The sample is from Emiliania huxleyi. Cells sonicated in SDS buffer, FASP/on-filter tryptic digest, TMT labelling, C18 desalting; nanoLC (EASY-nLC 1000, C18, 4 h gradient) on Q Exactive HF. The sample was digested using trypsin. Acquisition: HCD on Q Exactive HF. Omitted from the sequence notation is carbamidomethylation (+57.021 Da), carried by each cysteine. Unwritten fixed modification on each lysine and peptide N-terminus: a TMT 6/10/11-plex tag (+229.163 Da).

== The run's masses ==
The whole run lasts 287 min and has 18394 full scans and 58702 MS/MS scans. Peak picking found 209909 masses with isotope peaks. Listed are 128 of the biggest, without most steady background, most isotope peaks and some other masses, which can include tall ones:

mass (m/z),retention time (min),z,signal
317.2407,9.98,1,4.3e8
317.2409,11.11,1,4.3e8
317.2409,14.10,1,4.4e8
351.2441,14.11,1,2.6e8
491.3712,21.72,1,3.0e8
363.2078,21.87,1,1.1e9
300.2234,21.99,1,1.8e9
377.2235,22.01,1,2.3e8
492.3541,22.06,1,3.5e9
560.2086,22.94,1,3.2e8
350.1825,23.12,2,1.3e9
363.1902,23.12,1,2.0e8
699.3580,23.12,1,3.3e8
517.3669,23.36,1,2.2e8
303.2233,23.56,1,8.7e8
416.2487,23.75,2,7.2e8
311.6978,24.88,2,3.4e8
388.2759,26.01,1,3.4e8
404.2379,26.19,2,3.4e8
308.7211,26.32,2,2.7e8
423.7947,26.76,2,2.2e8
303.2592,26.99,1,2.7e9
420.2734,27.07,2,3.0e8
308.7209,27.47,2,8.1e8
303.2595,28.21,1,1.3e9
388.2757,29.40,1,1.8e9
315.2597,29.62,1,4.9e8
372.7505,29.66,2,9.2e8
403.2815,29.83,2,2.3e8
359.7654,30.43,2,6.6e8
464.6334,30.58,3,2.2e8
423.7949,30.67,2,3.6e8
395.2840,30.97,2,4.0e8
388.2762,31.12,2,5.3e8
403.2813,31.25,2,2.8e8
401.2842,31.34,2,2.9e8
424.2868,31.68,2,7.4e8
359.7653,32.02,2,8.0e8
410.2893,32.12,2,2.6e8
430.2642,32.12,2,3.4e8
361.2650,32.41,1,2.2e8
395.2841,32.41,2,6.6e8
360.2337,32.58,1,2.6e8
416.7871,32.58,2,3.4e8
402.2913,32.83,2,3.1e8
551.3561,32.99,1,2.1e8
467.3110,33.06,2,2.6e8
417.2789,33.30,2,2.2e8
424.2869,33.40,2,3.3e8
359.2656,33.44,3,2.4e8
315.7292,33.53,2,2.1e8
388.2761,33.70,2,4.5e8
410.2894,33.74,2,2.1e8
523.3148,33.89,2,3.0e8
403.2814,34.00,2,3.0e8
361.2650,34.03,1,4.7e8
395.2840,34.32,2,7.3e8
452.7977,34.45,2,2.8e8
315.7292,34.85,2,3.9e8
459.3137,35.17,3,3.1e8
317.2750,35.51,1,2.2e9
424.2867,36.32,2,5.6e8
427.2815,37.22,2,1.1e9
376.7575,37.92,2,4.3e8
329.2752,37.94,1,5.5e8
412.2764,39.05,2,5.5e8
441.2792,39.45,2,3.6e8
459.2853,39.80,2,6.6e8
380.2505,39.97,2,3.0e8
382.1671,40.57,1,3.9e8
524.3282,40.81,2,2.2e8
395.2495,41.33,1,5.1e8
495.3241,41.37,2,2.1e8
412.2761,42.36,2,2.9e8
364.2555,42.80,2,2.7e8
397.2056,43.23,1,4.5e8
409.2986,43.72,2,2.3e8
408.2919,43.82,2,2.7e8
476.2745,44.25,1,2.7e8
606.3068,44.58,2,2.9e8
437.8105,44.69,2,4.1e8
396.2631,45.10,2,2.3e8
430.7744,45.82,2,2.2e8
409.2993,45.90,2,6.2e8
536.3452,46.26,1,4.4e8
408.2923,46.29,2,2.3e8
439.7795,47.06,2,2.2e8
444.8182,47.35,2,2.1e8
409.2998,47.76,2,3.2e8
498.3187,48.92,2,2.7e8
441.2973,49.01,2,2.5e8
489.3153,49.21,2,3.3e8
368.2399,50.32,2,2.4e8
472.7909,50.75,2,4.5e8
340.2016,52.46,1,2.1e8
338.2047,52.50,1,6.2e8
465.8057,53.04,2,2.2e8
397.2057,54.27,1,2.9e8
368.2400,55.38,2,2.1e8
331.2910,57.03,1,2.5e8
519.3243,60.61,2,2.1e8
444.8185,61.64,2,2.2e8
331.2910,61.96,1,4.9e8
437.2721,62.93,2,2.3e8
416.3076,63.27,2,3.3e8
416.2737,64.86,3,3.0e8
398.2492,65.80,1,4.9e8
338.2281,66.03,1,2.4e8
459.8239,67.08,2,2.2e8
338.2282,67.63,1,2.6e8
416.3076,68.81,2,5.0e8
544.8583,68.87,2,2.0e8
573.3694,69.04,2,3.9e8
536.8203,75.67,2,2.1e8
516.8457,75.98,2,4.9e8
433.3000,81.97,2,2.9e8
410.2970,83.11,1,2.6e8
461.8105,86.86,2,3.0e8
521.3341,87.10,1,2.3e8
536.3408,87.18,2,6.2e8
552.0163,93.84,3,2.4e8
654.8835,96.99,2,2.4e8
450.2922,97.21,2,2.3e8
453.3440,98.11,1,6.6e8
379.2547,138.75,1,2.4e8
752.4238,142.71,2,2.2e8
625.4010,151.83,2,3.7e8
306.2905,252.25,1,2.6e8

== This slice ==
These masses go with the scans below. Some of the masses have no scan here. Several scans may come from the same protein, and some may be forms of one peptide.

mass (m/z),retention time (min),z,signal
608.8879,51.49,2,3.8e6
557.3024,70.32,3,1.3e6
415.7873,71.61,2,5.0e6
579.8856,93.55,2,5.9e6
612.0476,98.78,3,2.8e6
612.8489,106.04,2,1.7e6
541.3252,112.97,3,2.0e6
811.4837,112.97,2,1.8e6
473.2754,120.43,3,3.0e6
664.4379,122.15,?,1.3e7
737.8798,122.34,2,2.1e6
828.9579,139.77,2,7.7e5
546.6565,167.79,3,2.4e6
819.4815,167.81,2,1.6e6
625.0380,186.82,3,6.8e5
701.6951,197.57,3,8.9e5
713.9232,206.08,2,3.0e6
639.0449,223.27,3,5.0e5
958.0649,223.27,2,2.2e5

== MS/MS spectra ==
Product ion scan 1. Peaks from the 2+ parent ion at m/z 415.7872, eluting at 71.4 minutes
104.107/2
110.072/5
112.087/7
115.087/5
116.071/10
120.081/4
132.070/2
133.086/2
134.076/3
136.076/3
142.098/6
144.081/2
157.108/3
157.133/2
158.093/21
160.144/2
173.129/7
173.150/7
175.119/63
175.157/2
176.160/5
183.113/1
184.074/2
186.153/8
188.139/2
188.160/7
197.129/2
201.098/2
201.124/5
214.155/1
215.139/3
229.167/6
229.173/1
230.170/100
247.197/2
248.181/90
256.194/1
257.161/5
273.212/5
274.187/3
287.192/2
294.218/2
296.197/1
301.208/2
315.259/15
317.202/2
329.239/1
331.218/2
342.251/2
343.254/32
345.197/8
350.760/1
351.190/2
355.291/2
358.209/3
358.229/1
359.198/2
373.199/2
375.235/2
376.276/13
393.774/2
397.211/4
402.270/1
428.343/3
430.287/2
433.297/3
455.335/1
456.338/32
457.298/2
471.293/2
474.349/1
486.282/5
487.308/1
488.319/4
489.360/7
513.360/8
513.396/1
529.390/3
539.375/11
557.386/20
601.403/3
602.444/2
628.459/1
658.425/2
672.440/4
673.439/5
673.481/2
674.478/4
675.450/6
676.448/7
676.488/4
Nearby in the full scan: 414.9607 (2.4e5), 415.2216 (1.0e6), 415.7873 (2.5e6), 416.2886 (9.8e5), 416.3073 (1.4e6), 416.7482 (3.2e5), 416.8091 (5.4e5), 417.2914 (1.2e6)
Potential peptides: no confident match

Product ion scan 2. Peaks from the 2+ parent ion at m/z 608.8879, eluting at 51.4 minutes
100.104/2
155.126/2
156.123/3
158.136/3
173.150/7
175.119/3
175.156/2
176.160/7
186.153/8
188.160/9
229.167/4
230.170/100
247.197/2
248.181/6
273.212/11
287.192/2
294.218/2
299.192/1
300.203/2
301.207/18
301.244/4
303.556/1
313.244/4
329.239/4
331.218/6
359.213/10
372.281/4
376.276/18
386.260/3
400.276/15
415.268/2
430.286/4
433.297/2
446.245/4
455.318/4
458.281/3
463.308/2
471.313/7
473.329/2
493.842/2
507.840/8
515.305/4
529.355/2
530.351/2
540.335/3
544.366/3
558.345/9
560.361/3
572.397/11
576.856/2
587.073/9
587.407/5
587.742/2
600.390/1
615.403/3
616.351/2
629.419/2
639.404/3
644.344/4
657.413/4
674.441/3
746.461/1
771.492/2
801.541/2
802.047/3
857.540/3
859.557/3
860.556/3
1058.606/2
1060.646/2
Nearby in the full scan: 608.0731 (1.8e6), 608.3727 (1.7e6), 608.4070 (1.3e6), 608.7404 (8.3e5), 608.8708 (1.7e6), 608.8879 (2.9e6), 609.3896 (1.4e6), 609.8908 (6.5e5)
Potential peptides:
1) VAVTSGPK, 85%
Peak labels: 230.170 = intact tag, 301.244 = a1, 329.239 = b1, 372.281 = a2, 376.276 = y1, 400.276 = b2, 455.318 = y2-H2O, 473.329 = y2, 530.351 = y3, 572.397 = a4, 600.390 = b4

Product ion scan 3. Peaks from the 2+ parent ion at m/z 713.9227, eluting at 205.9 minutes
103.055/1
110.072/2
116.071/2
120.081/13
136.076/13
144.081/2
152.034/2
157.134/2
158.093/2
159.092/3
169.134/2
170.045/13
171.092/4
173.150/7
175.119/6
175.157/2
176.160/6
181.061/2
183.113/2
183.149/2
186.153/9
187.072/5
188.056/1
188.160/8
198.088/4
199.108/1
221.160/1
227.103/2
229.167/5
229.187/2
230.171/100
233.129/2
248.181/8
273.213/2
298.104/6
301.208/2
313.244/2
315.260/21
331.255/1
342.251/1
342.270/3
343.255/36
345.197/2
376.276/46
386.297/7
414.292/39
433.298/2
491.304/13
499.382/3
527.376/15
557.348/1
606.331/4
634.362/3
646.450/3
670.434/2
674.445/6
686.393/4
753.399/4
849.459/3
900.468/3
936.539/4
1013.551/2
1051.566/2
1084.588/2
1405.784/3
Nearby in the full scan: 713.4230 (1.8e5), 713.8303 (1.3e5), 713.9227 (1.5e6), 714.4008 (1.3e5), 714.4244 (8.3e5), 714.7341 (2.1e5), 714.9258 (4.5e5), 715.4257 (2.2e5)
Potential peptides:
1) LALFFDDK, 99%
Peak labels: 120.081 = imm. F, 230.171 = intact tag, 315.260 = a1, 343.255 = b1, 376.276 = y1, 386.297 = a2, 414.292 = b2, 491.304 = y2, 499.382 = a3, 527.376 = b3, 606.331 = y3, 646.450 = a4, 674.445 = b4, 753.399 = y4, 900.468 = y5, 936.539 = b6, 1013.551 = y6, 1051.566 = b7, 1084.588 = y7

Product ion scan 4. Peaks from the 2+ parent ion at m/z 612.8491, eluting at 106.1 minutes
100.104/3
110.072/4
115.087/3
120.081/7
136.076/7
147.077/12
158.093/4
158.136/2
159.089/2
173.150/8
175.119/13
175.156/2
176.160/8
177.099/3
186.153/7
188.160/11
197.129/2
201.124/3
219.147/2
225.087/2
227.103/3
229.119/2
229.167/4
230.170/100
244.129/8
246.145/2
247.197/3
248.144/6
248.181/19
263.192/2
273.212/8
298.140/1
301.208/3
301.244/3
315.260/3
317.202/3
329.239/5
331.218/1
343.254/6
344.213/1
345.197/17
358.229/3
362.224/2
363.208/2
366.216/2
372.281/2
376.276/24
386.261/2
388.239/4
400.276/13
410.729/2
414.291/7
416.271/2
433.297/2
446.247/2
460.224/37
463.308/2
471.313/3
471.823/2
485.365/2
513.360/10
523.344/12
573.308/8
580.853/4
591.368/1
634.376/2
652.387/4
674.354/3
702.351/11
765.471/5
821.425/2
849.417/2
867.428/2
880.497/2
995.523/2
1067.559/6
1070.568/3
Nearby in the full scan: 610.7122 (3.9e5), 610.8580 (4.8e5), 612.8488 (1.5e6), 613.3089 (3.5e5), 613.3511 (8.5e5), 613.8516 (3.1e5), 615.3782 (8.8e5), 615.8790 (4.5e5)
Potential peptides: unidentified

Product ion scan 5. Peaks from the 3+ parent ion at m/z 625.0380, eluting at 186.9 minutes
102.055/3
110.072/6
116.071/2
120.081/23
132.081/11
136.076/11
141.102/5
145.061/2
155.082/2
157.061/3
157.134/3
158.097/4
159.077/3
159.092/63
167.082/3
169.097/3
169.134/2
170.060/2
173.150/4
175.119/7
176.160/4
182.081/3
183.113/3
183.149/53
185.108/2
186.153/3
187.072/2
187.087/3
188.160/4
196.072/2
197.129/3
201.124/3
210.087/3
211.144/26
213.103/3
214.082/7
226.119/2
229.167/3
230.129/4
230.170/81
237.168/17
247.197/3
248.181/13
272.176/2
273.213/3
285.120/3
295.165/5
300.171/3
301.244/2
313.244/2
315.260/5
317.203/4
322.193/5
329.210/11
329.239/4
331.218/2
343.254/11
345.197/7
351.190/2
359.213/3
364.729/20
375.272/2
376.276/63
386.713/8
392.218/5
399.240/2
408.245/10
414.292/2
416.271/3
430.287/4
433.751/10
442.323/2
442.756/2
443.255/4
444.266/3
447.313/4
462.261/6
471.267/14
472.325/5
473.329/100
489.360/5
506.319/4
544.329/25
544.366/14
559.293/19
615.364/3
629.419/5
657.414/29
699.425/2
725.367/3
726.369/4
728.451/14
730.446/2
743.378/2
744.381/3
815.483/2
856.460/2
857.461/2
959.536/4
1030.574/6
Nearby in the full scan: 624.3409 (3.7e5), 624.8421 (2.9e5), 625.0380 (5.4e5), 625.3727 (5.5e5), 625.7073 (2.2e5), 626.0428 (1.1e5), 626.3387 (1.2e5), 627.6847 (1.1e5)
Potential peptides:
1) LSNLASSGALWAPK, 99%
Peak labels: 159.092 = imm. W, 230.170 = intact tag, 237.168 = y2²⁺, 315.260 = a1, 343.254 = b1, 376.276 = y1, 430.287 = b2, 473.329 = y2, 544.329 = b3, 544.366 = y3, 629.419 = a4, 657.414 = b4, 728.451 = b5, 730.446 = y4, 815.483 = b6, 959.536 = b8, 1030.574 = b9

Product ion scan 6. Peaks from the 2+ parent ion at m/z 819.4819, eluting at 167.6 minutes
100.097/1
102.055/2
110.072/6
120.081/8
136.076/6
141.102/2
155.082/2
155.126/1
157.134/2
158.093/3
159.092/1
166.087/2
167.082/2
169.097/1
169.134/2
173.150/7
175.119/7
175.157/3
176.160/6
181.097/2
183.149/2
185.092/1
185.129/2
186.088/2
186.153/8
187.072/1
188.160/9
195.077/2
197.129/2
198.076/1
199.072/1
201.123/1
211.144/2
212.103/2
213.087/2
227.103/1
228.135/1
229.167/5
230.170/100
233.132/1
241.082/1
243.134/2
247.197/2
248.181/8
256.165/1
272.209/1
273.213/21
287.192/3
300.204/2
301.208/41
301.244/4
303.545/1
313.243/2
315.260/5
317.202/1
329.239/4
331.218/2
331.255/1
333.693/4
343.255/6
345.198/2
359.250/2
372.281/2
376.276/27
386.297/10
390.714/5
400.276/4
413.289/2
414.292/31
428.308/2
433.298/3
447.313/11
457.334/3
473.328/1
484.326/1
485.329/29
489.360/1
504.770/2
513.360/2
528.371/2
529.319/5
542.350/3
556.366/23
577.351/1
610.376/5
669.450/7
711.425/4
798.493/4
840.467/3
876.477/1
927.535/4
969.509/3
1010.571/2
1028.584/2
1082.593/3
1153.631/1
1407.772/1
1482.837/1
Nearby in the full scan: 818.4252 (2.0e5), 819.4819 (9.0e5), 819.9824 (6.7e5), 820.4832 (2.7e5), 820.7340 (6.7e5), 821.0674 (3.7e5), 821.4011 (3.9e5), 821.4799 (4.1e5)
Potential peptides:
1) ALAALEETYAK, 99%
Peak labels: 102.055 = imm. E, 136.076 = imm. Y, 157.134 = int. LA-CO, 185.129 = int. LA, 230.170 = intact tag, 243.134 = int. LE, 256.165 = int. LAA, 273.213 = a1, 301.208 = b1, 359.250 = y1-NH3, 376.276 = y1, 386.297 = a2, 414.292 = b2, 447.313 = y2, 457.334 = a3, 485.329 = b3, 528.371 = a4, 556.366 = b4, 610.376 = y3, 669.450 = b5, 711.425 = y4, 798.493 = b6, 840.467 = y5, 927.535 = b7, 969.509 = y6, 1010.571 = b8-H2O, 1028.584 = b8, 1082.593 = y7, 1153.631 = y8

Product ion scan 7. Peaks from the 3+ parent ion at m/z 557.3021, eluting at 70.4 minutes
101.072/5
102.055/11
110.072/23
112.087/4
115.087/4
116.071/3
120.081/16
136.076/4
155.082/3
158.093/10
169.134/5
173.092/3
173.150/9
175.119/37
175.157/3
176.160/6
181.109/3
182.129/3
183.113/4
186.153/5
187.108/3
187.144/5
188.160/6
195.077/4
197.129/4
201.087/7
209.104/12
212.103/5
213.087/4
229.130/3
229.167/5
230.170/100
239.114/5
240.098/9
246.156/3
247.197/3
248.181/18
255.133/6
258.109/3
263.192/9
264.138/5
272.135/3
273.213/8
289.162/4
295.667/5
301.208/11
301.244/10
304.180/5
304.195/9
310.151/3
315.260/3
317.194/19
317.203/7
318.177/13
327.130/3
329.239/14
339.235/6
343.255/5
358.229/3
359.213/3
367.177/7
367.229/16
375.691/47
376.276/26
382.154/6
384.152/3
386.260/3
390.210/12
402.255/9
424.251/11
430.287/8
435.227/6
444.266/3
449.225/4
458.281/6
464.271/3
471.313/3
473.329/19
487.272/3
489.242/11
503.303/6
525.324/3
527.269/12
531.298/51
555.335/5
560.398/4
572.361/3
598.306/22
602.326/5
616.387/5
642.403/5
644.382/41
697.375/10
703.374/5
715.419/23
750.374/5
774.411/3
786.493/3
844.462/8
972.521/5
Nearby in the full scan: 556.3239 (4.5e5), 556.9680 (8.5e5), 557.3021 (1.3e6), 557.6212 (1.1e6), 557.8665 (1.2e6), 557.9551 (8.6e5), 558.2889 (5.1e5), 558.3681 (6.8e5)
Potential peptides:
1) ATELAEQVAHTNR isolated at M+1, 99%
Peak labels: 101.072 = imm. Q, 102.055 = imm. E, 110.072 = imm. H, 112.087 = imm. R-NH3, 158.093 = y1-NH3, 175.119 = y1, 230.170 = intact tag, 255.133 = y4-H2O²⁺, 264.138 = y4²⁺, 272.135 = y2-NH3, 273.213 = a1, 289.162 = y2, 301.208 = b1, 310.151 = int. AHT, 390.210 = y3, 402.255 = b2, 503.303 = a3, 527.269 = y4, 531.298 = b3, 598.306 = y5, 616.387 = a4, 644.382 = b4, 697.375 = y6, 715.419 = b5, 844.462 = b6, 972.521 = b7

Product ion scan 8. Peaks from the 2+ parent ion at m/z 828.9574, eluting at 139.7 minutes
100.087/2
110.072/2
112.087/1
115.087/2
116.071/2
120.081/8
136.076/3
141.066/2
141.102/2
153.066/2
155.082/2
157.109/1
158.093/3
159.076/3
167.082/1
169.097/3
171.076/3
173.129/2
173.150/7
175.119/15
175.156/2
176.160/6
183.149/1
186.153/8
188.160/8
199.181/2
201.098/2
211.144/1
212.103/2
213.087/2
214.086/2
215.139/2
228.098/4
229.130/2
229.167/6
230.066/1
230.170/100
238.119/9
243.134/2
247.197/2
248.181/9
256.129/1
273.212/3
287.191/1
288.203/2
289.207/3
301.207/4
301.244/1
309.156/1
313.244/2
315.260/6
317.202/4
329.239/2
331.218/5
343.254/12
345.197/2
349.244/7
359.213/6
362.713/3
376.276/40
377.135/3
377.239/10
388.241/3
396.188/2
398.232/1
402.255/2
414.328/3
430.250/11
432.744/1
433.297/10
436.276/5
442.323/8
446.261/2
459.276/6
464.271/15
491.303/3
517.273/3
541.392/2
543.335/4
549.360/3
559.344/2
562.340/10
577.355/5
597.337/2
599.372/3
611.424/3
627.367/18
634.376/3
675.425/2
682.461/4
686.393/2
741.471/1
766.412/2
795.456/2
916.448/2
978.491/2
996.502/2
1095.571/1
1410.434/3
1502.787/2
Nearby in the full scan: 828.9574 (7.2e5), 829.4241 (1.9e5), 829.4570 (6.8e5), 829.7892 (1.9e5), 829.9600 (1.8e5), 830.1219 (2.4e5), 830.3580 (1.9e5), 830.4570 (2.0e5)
Potential peptides:
1) FSLGCTTVADK, 99%
Peak labels: 120.081 = imm. F, 230.170 = intact tag, 349.244 = a1, 376.276 = y1, 377.239 = b1, 436.276 = a2, 446.261 = b2-H2O, 464.271 = b2, 491.303 = y2, 549.360 = a3, 559.344 = b3-H2O, 562.340 = y3, 577.355 = b3, 634.376 = b4, 978.491 = b7-H2O, 996.502 = b7, 1095.571 = b8

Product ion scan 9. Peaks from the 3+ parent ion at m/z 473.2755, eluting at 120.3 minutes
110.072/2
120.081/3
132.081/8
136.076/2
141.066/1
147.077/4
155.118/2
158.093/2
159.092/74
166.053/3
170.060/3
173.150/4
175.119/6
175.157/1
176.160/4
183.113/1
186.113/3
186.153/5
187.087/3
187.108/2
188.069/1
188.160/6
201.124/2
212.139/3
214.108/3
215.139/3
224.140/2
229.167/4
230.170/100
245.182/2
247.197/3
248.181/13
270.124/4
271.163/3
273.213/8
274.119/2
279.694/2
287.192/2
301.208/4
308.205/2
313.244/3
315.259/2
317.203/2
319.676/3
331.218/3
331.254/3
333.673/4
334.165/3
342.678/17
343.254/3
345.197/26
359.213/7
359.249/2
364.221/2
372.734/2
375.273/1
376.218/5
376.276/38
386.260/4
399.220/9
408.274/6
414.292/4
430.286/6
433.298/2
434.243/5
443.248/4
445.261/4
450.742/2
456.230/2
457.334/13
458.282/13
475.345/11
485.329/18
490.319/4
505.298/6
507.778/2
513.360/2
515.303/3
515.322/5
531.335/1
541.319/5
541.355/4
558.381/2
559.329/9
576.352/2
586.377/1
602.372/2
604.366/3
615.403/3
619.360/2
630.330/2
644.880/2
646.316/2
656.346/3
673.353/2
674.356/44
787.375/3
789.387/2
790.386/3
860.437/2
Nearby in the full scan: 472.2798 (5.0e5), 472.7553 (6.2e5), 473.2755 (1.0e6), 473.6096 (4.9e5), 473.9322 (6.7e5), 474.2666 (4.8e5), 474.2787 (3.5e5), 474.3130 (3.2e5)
Potential peptides: unknown

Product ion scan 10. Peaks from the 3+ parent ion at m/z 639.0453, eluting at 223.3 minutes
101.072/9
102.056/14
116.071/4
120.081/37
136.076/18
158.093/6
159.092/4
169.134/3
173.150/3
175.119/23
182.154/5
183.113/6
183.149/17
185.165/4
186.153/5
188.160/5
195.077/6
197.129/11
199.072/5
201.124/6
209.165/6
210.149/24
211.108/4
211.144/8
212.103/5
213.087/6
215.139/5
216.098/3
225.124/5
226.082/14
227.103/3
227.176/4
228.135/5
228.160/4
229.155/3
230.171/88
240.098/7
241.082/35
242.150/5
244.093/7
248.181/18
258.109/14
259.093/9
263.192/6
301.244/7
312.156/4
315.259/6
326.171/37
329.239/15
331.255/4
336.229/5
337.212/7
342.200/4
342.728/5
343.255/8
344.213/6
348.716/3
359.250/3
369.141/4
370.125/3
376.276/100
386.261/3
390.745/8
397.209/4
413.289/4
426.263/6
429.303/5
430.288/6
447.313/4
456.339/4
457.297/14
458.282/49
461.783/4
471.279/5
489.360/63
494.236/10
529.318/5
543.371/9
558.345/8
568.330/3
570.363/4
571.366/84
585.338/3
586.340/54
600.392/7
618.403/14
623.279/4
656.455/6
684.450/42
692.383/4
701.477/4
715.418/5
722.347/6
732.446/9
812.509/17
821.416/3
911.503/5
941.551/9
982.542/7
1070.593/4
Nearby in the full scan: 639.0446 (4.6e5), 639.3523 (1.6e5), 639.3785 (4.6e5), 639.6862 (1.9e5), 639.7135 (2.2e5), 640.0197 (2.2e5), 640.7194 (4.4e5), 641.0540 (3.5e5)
Potential peptides:
1) VELLQEELNELK, 99%
Peak labels: 101.072 = imm. Q, 102.056 = imm. E, 230.171 = intact tag, 301.244 = a1, 329.239 = b1, 359.250 = y1-NH3, 376.276 = y1, 430.288 = a2, 458.282 = b2, 489.360 = y2, 543.371 = a3, 571.366 = b3, 600.392 = y3-H2O, 618.403 = y3, 656.455 = a4, 684.450 = b4, 715.418 = y4-NH3, 732.446 = y4, 812.509 = b5, 941.551 = b6, 1070.593 = b7
Apparently also in the isolation window: GGLEPIDALVVEGFDR/3 at m/z 639.35, with 175.119 = y1, 344.213 = b2, 457.297 = b3, 494.236 = y4, 586.340 = b4, 623.279 = y5, 722.347 = y6, 821.416 = y7, 911.503 = b7, 982.542 = b8

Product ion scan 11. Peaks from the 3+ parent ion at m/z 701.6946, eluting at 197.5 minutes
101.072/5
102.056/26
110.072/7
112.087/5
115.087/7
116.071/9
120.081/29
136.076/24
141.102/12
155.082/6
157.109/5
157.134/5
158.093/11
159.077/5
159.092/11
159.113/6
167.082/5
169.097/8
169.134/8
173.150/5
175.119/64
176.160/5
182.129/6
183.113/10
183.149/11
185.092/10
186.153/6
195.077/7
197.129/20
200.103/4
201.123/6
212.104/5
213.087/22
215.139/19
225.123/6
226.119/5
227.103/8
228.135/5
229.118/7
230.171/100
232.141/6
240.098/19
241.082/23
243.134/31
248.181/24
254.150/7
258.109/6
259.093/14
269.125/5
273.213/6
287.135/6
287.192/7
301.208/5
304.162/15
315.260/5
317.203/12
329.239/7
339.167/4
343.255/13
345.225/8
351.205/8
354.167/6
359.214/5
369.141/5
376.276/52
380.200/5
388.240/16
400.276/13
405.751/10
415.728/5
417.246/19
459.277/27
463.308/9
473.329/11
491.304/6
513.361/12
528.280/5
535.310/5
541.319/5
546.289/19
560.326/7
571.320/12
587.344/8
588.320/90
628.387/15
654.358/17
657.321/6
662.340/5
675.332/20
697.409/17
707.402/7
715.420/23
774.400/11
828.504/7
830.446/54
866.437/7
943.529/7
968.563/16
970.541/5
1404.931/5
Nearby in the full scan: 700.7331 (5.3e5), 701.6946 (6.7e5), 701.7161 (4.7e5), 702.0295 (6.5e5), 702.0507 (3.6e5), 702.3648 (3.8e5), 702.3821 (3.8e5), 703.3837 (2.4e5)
Potential peptides:
1) SAAELELEEQVEELER, 99%
Peak labels: 101.072 = imm. Q, 102.056 = imm. E, 112.087 = imm. R-NH3, 157.109 = y1-H2O, 158.093 = y1-NH3, 175.119 = y1, 230.171 = intact tag, 287.135 = y2-NH3, 304.162 = y2, 317.203 = b1, 388.240 = b2, 417.246 = y3, 459.277 = b3, 528.280 = y4-H2O, 546.289 = y4, 560.326 = a4, 588.320 = b4, 657.321 = y5-H2O, 675.332 = y5, 774.400 = y6, 830.446 = b6, 943.529 = b7

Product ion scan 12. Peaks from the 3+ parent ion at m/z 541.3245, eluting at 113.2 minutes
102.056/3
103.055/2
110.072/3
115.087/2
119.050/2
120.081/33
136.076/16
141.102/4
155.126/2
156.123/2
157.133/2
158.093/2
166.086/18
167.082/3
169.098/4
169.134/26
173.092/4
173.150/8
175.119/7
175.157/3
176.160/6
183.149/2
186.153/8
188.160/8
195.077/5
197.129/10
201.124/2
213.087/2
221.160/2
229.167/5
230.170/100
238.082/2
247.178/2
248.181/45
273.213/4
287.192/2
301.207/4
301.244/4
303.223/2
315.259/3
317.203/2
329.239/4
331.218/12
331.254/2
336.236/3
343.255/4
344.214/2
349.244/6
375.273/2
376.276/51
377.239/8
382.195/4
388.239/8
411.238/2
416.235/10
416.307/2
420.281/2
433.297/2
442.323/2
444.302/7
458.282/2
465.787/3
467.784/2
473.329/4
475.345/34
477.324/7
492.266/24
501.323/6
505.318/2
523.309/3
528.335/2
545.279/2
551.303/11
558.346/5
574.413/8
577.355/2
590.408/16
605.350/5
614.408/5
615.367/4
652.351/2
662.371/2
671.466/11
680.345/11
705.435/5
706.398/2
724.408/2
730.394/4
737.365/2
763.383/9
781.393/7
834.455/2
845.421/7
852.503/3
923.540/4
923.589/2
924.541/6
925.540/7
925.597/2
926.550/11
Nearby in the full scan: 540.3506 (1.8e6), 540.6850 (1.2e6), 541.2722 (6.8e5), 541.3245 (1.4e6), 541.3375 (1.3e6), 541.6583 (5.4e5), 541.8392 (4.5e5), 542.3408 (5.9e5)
Potential peptides:
1) TGYETVAPVVK, 99%
Peak labels: 102.056 = imm. E, 136.076 = imm. Y, 230.170 = intact tag, 303.223 = a1, 331.218 = b1, 336.236 = y4²⁺, 376.276 = y1, 388.239 = b2, 475.345 = y2, 523.309 = a3, 551.303 = b3, 574.413 = y3, 652.351 = a4, 671.466 = y4, 680.345 = b4, 763.383 = b5-H2O, 781.393 = b5, 925.597 = y7-NH3

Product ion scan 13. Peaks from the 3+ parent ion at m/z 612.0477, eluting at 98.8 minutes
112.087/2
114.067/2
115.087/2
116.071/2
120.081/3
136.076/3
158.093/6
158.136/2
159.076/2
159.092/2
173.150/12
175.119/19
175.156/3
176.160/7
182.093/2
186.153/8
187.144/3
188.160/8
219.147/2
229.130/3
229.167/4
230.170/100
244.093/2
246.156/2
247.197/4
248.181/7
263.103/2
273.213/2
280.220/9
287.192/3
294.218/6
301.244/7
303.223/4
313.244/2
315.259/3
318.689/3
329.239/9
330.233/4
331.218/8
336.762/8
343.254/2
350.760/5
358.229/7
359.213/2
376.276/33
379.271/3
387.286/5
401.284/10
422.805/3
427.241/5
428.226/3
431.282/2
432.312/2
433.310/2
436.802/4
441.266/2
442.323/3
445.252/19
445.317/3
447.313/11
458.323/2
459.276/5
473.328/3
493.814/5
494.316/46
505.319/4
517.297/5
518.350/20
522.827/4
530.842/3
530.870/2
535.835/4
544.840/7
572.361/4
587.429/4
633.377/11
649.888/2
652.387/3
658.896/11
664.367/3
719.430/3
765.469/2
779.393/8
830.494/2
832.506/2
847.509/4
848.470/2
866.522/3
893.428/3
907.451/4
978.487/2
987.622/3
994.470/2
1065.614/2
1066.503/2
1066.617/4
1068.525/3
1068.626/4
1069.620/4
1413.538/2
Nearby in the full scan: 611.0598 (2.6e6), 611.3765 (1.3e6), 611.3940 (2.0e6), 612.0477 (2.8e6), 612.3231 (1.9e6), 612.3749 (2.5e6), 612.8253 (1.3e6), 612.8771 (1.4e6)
Potential peptides:
1) KLTADTIDAAK, 99%
Peak labels: 230.170 = intact tag, 294.218 = b1²⁺, 350.760 = b2²⁺, 376.276 = y1, 401.284 = b3²⁺, 436.802 = b4²⁺, 447.313 = y2, 494.316 = b5²⁺, 518.350 = y3, 535.835 = b6-H2O²⁺, 544.840 = b6²⁺, 587.429 = b1, 633.377 = y4, 649.888 = b8-H2O²⁺, 658.896 = b8²⁺, 847.509 = y6, 987.622 = b5
Apparently also in the isolation window: TWFDQAAR/2 at m/z 612.32, with 175.119 = y1, 246.156 = y2, 445.252 = y4, 517.297 = b2, 664.367 = b3, 779.393 = b4, 893.428 = y7, 907.451 = b5, 978.487 = b6

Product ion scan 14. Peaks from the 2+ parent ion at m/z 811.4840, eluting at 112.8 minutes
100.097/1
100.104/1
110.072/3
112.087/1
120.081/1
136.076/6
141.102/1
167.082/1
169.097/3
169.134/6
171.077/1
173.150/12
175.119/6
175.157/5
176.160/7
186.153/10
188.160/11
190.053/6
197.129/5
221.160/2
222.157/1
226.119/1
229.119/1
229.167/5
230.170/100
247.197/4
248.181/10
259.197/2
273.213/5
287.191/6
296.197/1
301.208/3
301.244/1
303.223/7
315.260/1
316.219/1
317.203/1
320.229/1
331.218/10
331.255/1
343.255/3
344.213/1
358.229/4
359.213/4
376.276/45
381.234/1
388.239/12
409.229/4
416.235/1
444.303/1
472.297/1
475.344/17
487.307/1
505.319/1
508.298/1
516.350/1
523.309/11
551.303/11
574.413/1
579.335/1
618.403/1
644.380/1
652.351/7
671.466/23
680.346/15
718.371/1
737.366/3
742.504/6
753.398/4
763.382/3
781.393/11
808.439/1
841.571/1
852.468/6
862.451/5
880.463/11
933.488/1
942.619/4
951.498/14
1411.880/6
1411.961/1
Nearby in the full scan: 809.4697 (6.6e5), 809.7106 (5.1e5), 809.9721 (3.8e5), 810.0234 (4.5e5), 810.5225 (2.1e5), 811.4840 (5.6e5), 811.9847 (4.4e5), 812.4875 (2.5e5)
The same neutral mass as scan 12, at another charge and at about the same time. The peaks in common include scan 12's b2, b3, b4, b5, y1, y2, y3 and y4.
Potential peptides:
1) TGYETVAPVVK, 99%
Peak labels: 136.076 = imm. Y, 141.102 = int. AP-CO, 169.097 = int. AP, 169.134 = int. PV-CO, 197.129 = int. PV, 230.170 = intact tag, 296.197 = int. PVV, 303.223 = a1, 331.218 = b1, 376.276 = y1, 388.239 = b2, 475.344 = y2, 523.309 = a3, 551.303 = b3, 574.413 = y3, 652.351 = a4, 671.466 = y4, 680.346 = b4, 742.504 = y5, 753.398 = a5, 763.382 = b5-H2O, 781.393 = b5, 841.571 = y6, 852.468 = a6, 862.451 = b6-H2O, 880.463 = b6, 933.488 = b7-H2O, 942.619 = y7, 951.498 = b7

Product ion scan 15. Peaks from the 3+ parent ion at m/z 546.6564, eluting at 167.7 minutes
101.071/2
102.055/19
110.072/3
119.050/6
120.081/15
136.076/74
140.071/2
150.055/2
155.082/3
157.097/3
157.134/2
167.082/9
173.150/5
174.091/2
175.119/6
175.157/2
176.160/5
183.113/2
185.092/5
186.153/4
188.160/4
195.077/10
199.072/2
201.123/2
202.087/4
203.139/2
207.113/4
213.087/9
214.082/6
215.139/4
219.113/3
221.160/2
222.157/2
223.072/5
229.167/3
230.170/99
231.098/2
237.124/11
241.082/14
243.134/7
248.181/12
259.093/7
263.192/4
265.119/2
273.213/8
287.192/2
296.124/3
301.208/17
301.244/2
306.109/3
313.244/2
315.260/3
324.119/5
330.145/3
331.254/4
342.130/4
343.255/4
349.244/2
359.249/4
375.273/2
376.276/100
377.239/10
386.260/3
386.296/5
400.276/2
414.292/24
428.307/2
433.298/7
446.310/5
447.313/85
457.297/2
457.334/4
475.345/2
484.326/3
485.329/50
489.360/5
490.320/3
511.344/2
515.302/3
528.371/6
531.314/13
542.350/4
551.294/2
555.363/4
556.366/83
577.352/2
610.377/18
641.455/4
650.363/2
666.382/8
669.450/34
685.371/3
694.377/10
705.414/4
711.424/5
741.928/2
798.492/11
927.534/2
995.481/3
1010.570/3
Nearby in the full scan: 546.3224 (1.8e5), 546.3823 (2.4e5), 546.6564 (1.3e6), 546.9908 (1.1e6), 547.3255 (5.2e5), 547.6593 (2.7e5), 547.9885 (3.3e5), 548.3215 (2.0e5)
Same neutral mass as scan 6, in a different charge state and at about the same time. Recurring here: scan 6's b4, b5, b6, b7, y1, y2, y3 and y4.
Potential peptides:
1) ALAALEETYAK, 99%
Peak labels: 102.055 = imm. E, 136.076 = imm. Y, 213.087 = int. ET-H2O, 215.139 = int. LE-CO, 230.170 = intact tag, 231.098 = int. ET, 237.124 = int. TY-CO, 241.082 = int. EE-H2O, 243.134 = int. LE, 259.093 = int. EE, 265.119 = int. TY, 273.213 = a1, 301.208 = b1, 359.249 = y1-NH3, 376.276 = y1, 386.296 = a2, 414.292 = b2, 447.313 = y2, 457.334 = a3, 485.329 = b3, 528.371 = a4, 556.366 = b4, 610.377 = y3, 641.455 = a5, 669.450 = b5, 711.424 = y4, 798.492 = b6, 927.534 = b7, 1010.570 = b8-H2O

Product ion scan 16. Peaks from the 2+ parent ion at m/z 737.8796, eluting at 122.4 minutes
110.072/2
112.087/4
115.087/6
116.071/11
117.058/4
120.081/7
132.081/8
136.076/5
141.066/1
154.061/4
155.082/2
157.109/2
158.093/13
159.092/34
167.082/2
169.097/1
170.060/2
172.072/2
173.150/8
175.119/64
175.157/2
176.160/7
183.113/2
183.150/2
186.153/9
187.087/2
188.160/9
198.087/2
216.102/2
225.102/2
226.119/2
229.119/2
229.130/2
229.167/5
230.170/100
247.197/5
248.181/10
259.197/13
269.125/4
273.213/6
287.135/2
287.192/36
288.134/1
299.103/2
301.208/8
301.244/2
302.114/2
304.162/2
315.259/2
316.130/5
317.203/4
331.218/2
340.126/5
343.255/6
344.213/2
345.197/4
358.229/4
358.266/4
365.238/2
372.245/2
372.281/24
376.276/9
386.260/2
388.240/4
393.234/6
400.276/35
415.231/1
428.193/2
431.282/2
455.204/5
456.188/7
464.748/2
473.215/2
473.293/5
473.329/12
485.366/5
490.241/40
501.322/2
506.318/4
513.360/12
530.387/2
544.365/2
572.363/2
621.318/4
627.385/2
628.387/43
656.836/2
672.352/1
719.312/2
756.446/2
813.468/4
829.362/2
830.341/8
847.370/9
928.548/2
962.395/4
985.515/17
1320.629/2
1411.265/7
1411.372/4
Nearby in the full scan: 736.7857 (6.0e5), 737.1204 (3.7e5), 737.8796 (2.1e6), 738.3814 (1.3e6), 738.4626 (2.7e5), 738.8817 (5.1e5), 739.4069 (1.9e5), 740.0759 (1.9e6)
Potential peptides:
1) GLLDQGGDWER, 99%
Peak labels: 112.087 = imm. R-NH3, 157.109 = y1-H2O, 158.093 = y1-NH3, 159.092 = imm. W, 175.119 = y1, 229.119 = int. LD, 230.170 = intact tag, 259.197 = a1, 287.135 = y2-NH3, 287.192 = b1, 288.134 = int. WE-CO, 302.114 = int. DW, 304.162 = y2, 316.130 = int. WE, 372.281 = a2, 400.276 = b2, 473.215 = y3-NH3, 485.366 = a3, 490.241 = y3, 513.360 = b3, 628.387 = b4, 719.312 = y6, 756.446 = b5, 813.468 = b6, 829.362 = y7-H2O, 830.341 = y7-NH3, 847.370 = y7, 962.395 = y8, 985.515 = b8

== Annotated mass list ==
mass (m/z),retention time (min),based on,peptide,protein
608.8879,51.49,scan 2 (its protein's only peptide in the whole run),VAVTSGPK,SCD domain-containing protein (A0A7S3WBJ5) (rests on one peptide)
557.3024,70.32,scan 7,ATELAEQVAHTNR isolated at M+1,Uncharacterized protein (R1FZQ8)
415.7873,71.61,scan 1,unknown,-
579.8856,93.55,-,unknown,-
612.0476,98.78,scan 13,KLTADTIDAAK,PCI domain-containing protein (R1DCQ9)
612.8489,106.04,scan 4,unknown,-
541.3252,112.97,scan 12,TGYETVAPVVK,Uncharacterized protein (R1FZQ8)
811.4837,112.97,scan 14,TGYETVAPVVK,Uncharacterized protein (R1FZQ8)
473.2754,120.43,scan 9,unknown,-
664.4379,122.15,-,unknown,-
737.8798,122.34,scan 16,GLLDQGGDWER,PCI domain-containing protein (R1DCQ9)
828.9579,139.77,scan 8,FSLGCTTVADK,PCI domain-containing protein (R1DCQ9)
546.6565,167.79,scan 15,ALAALEETYAK,PCI domain-containing protein (R1DCQ9)
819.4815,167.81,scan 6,ALAALEETYAK,PCI domain-containing protein (R1DCQ9)
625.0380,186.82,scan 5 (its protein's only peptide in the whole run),LSNLASSGALWAPK,Uncharacterized protein (R1CAC0) (rests on one peptide)
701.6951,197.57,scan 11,SAAELELEEQVEELER,Uncharacterized protein (R1FZQ8)
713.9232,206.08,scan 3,LALFFDDK,PCI domain-containing protein (R1DCQ9)
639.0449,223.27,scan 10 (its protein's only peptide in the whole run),VELLQEELNELK,Uncharacterized protein (R1DIX4) (rests on one peptide)
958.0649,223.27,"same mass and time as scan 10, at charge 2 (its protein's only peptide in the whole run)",VELLQEELNELK,Uncharacterized protein (R1DIX4) (rests on one peptide)

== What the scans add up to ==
- Scans 3, 6, 8, 13, 15 and 16: 5 peptides of PCI domain-containing protein (EMIHUDRAFT_462652, R1DCQ9). These scans cover residues 28-38, 159-169 and 182-211 of its 373 residues.
- Scans 7, 11, 12 and 14: 3 peptides of Uncharacterized protein (EMIHUDRAFT_199538, R1FZQ8). These scans cover residues 66-76, 175-187 and 223-238 of its 486 residues.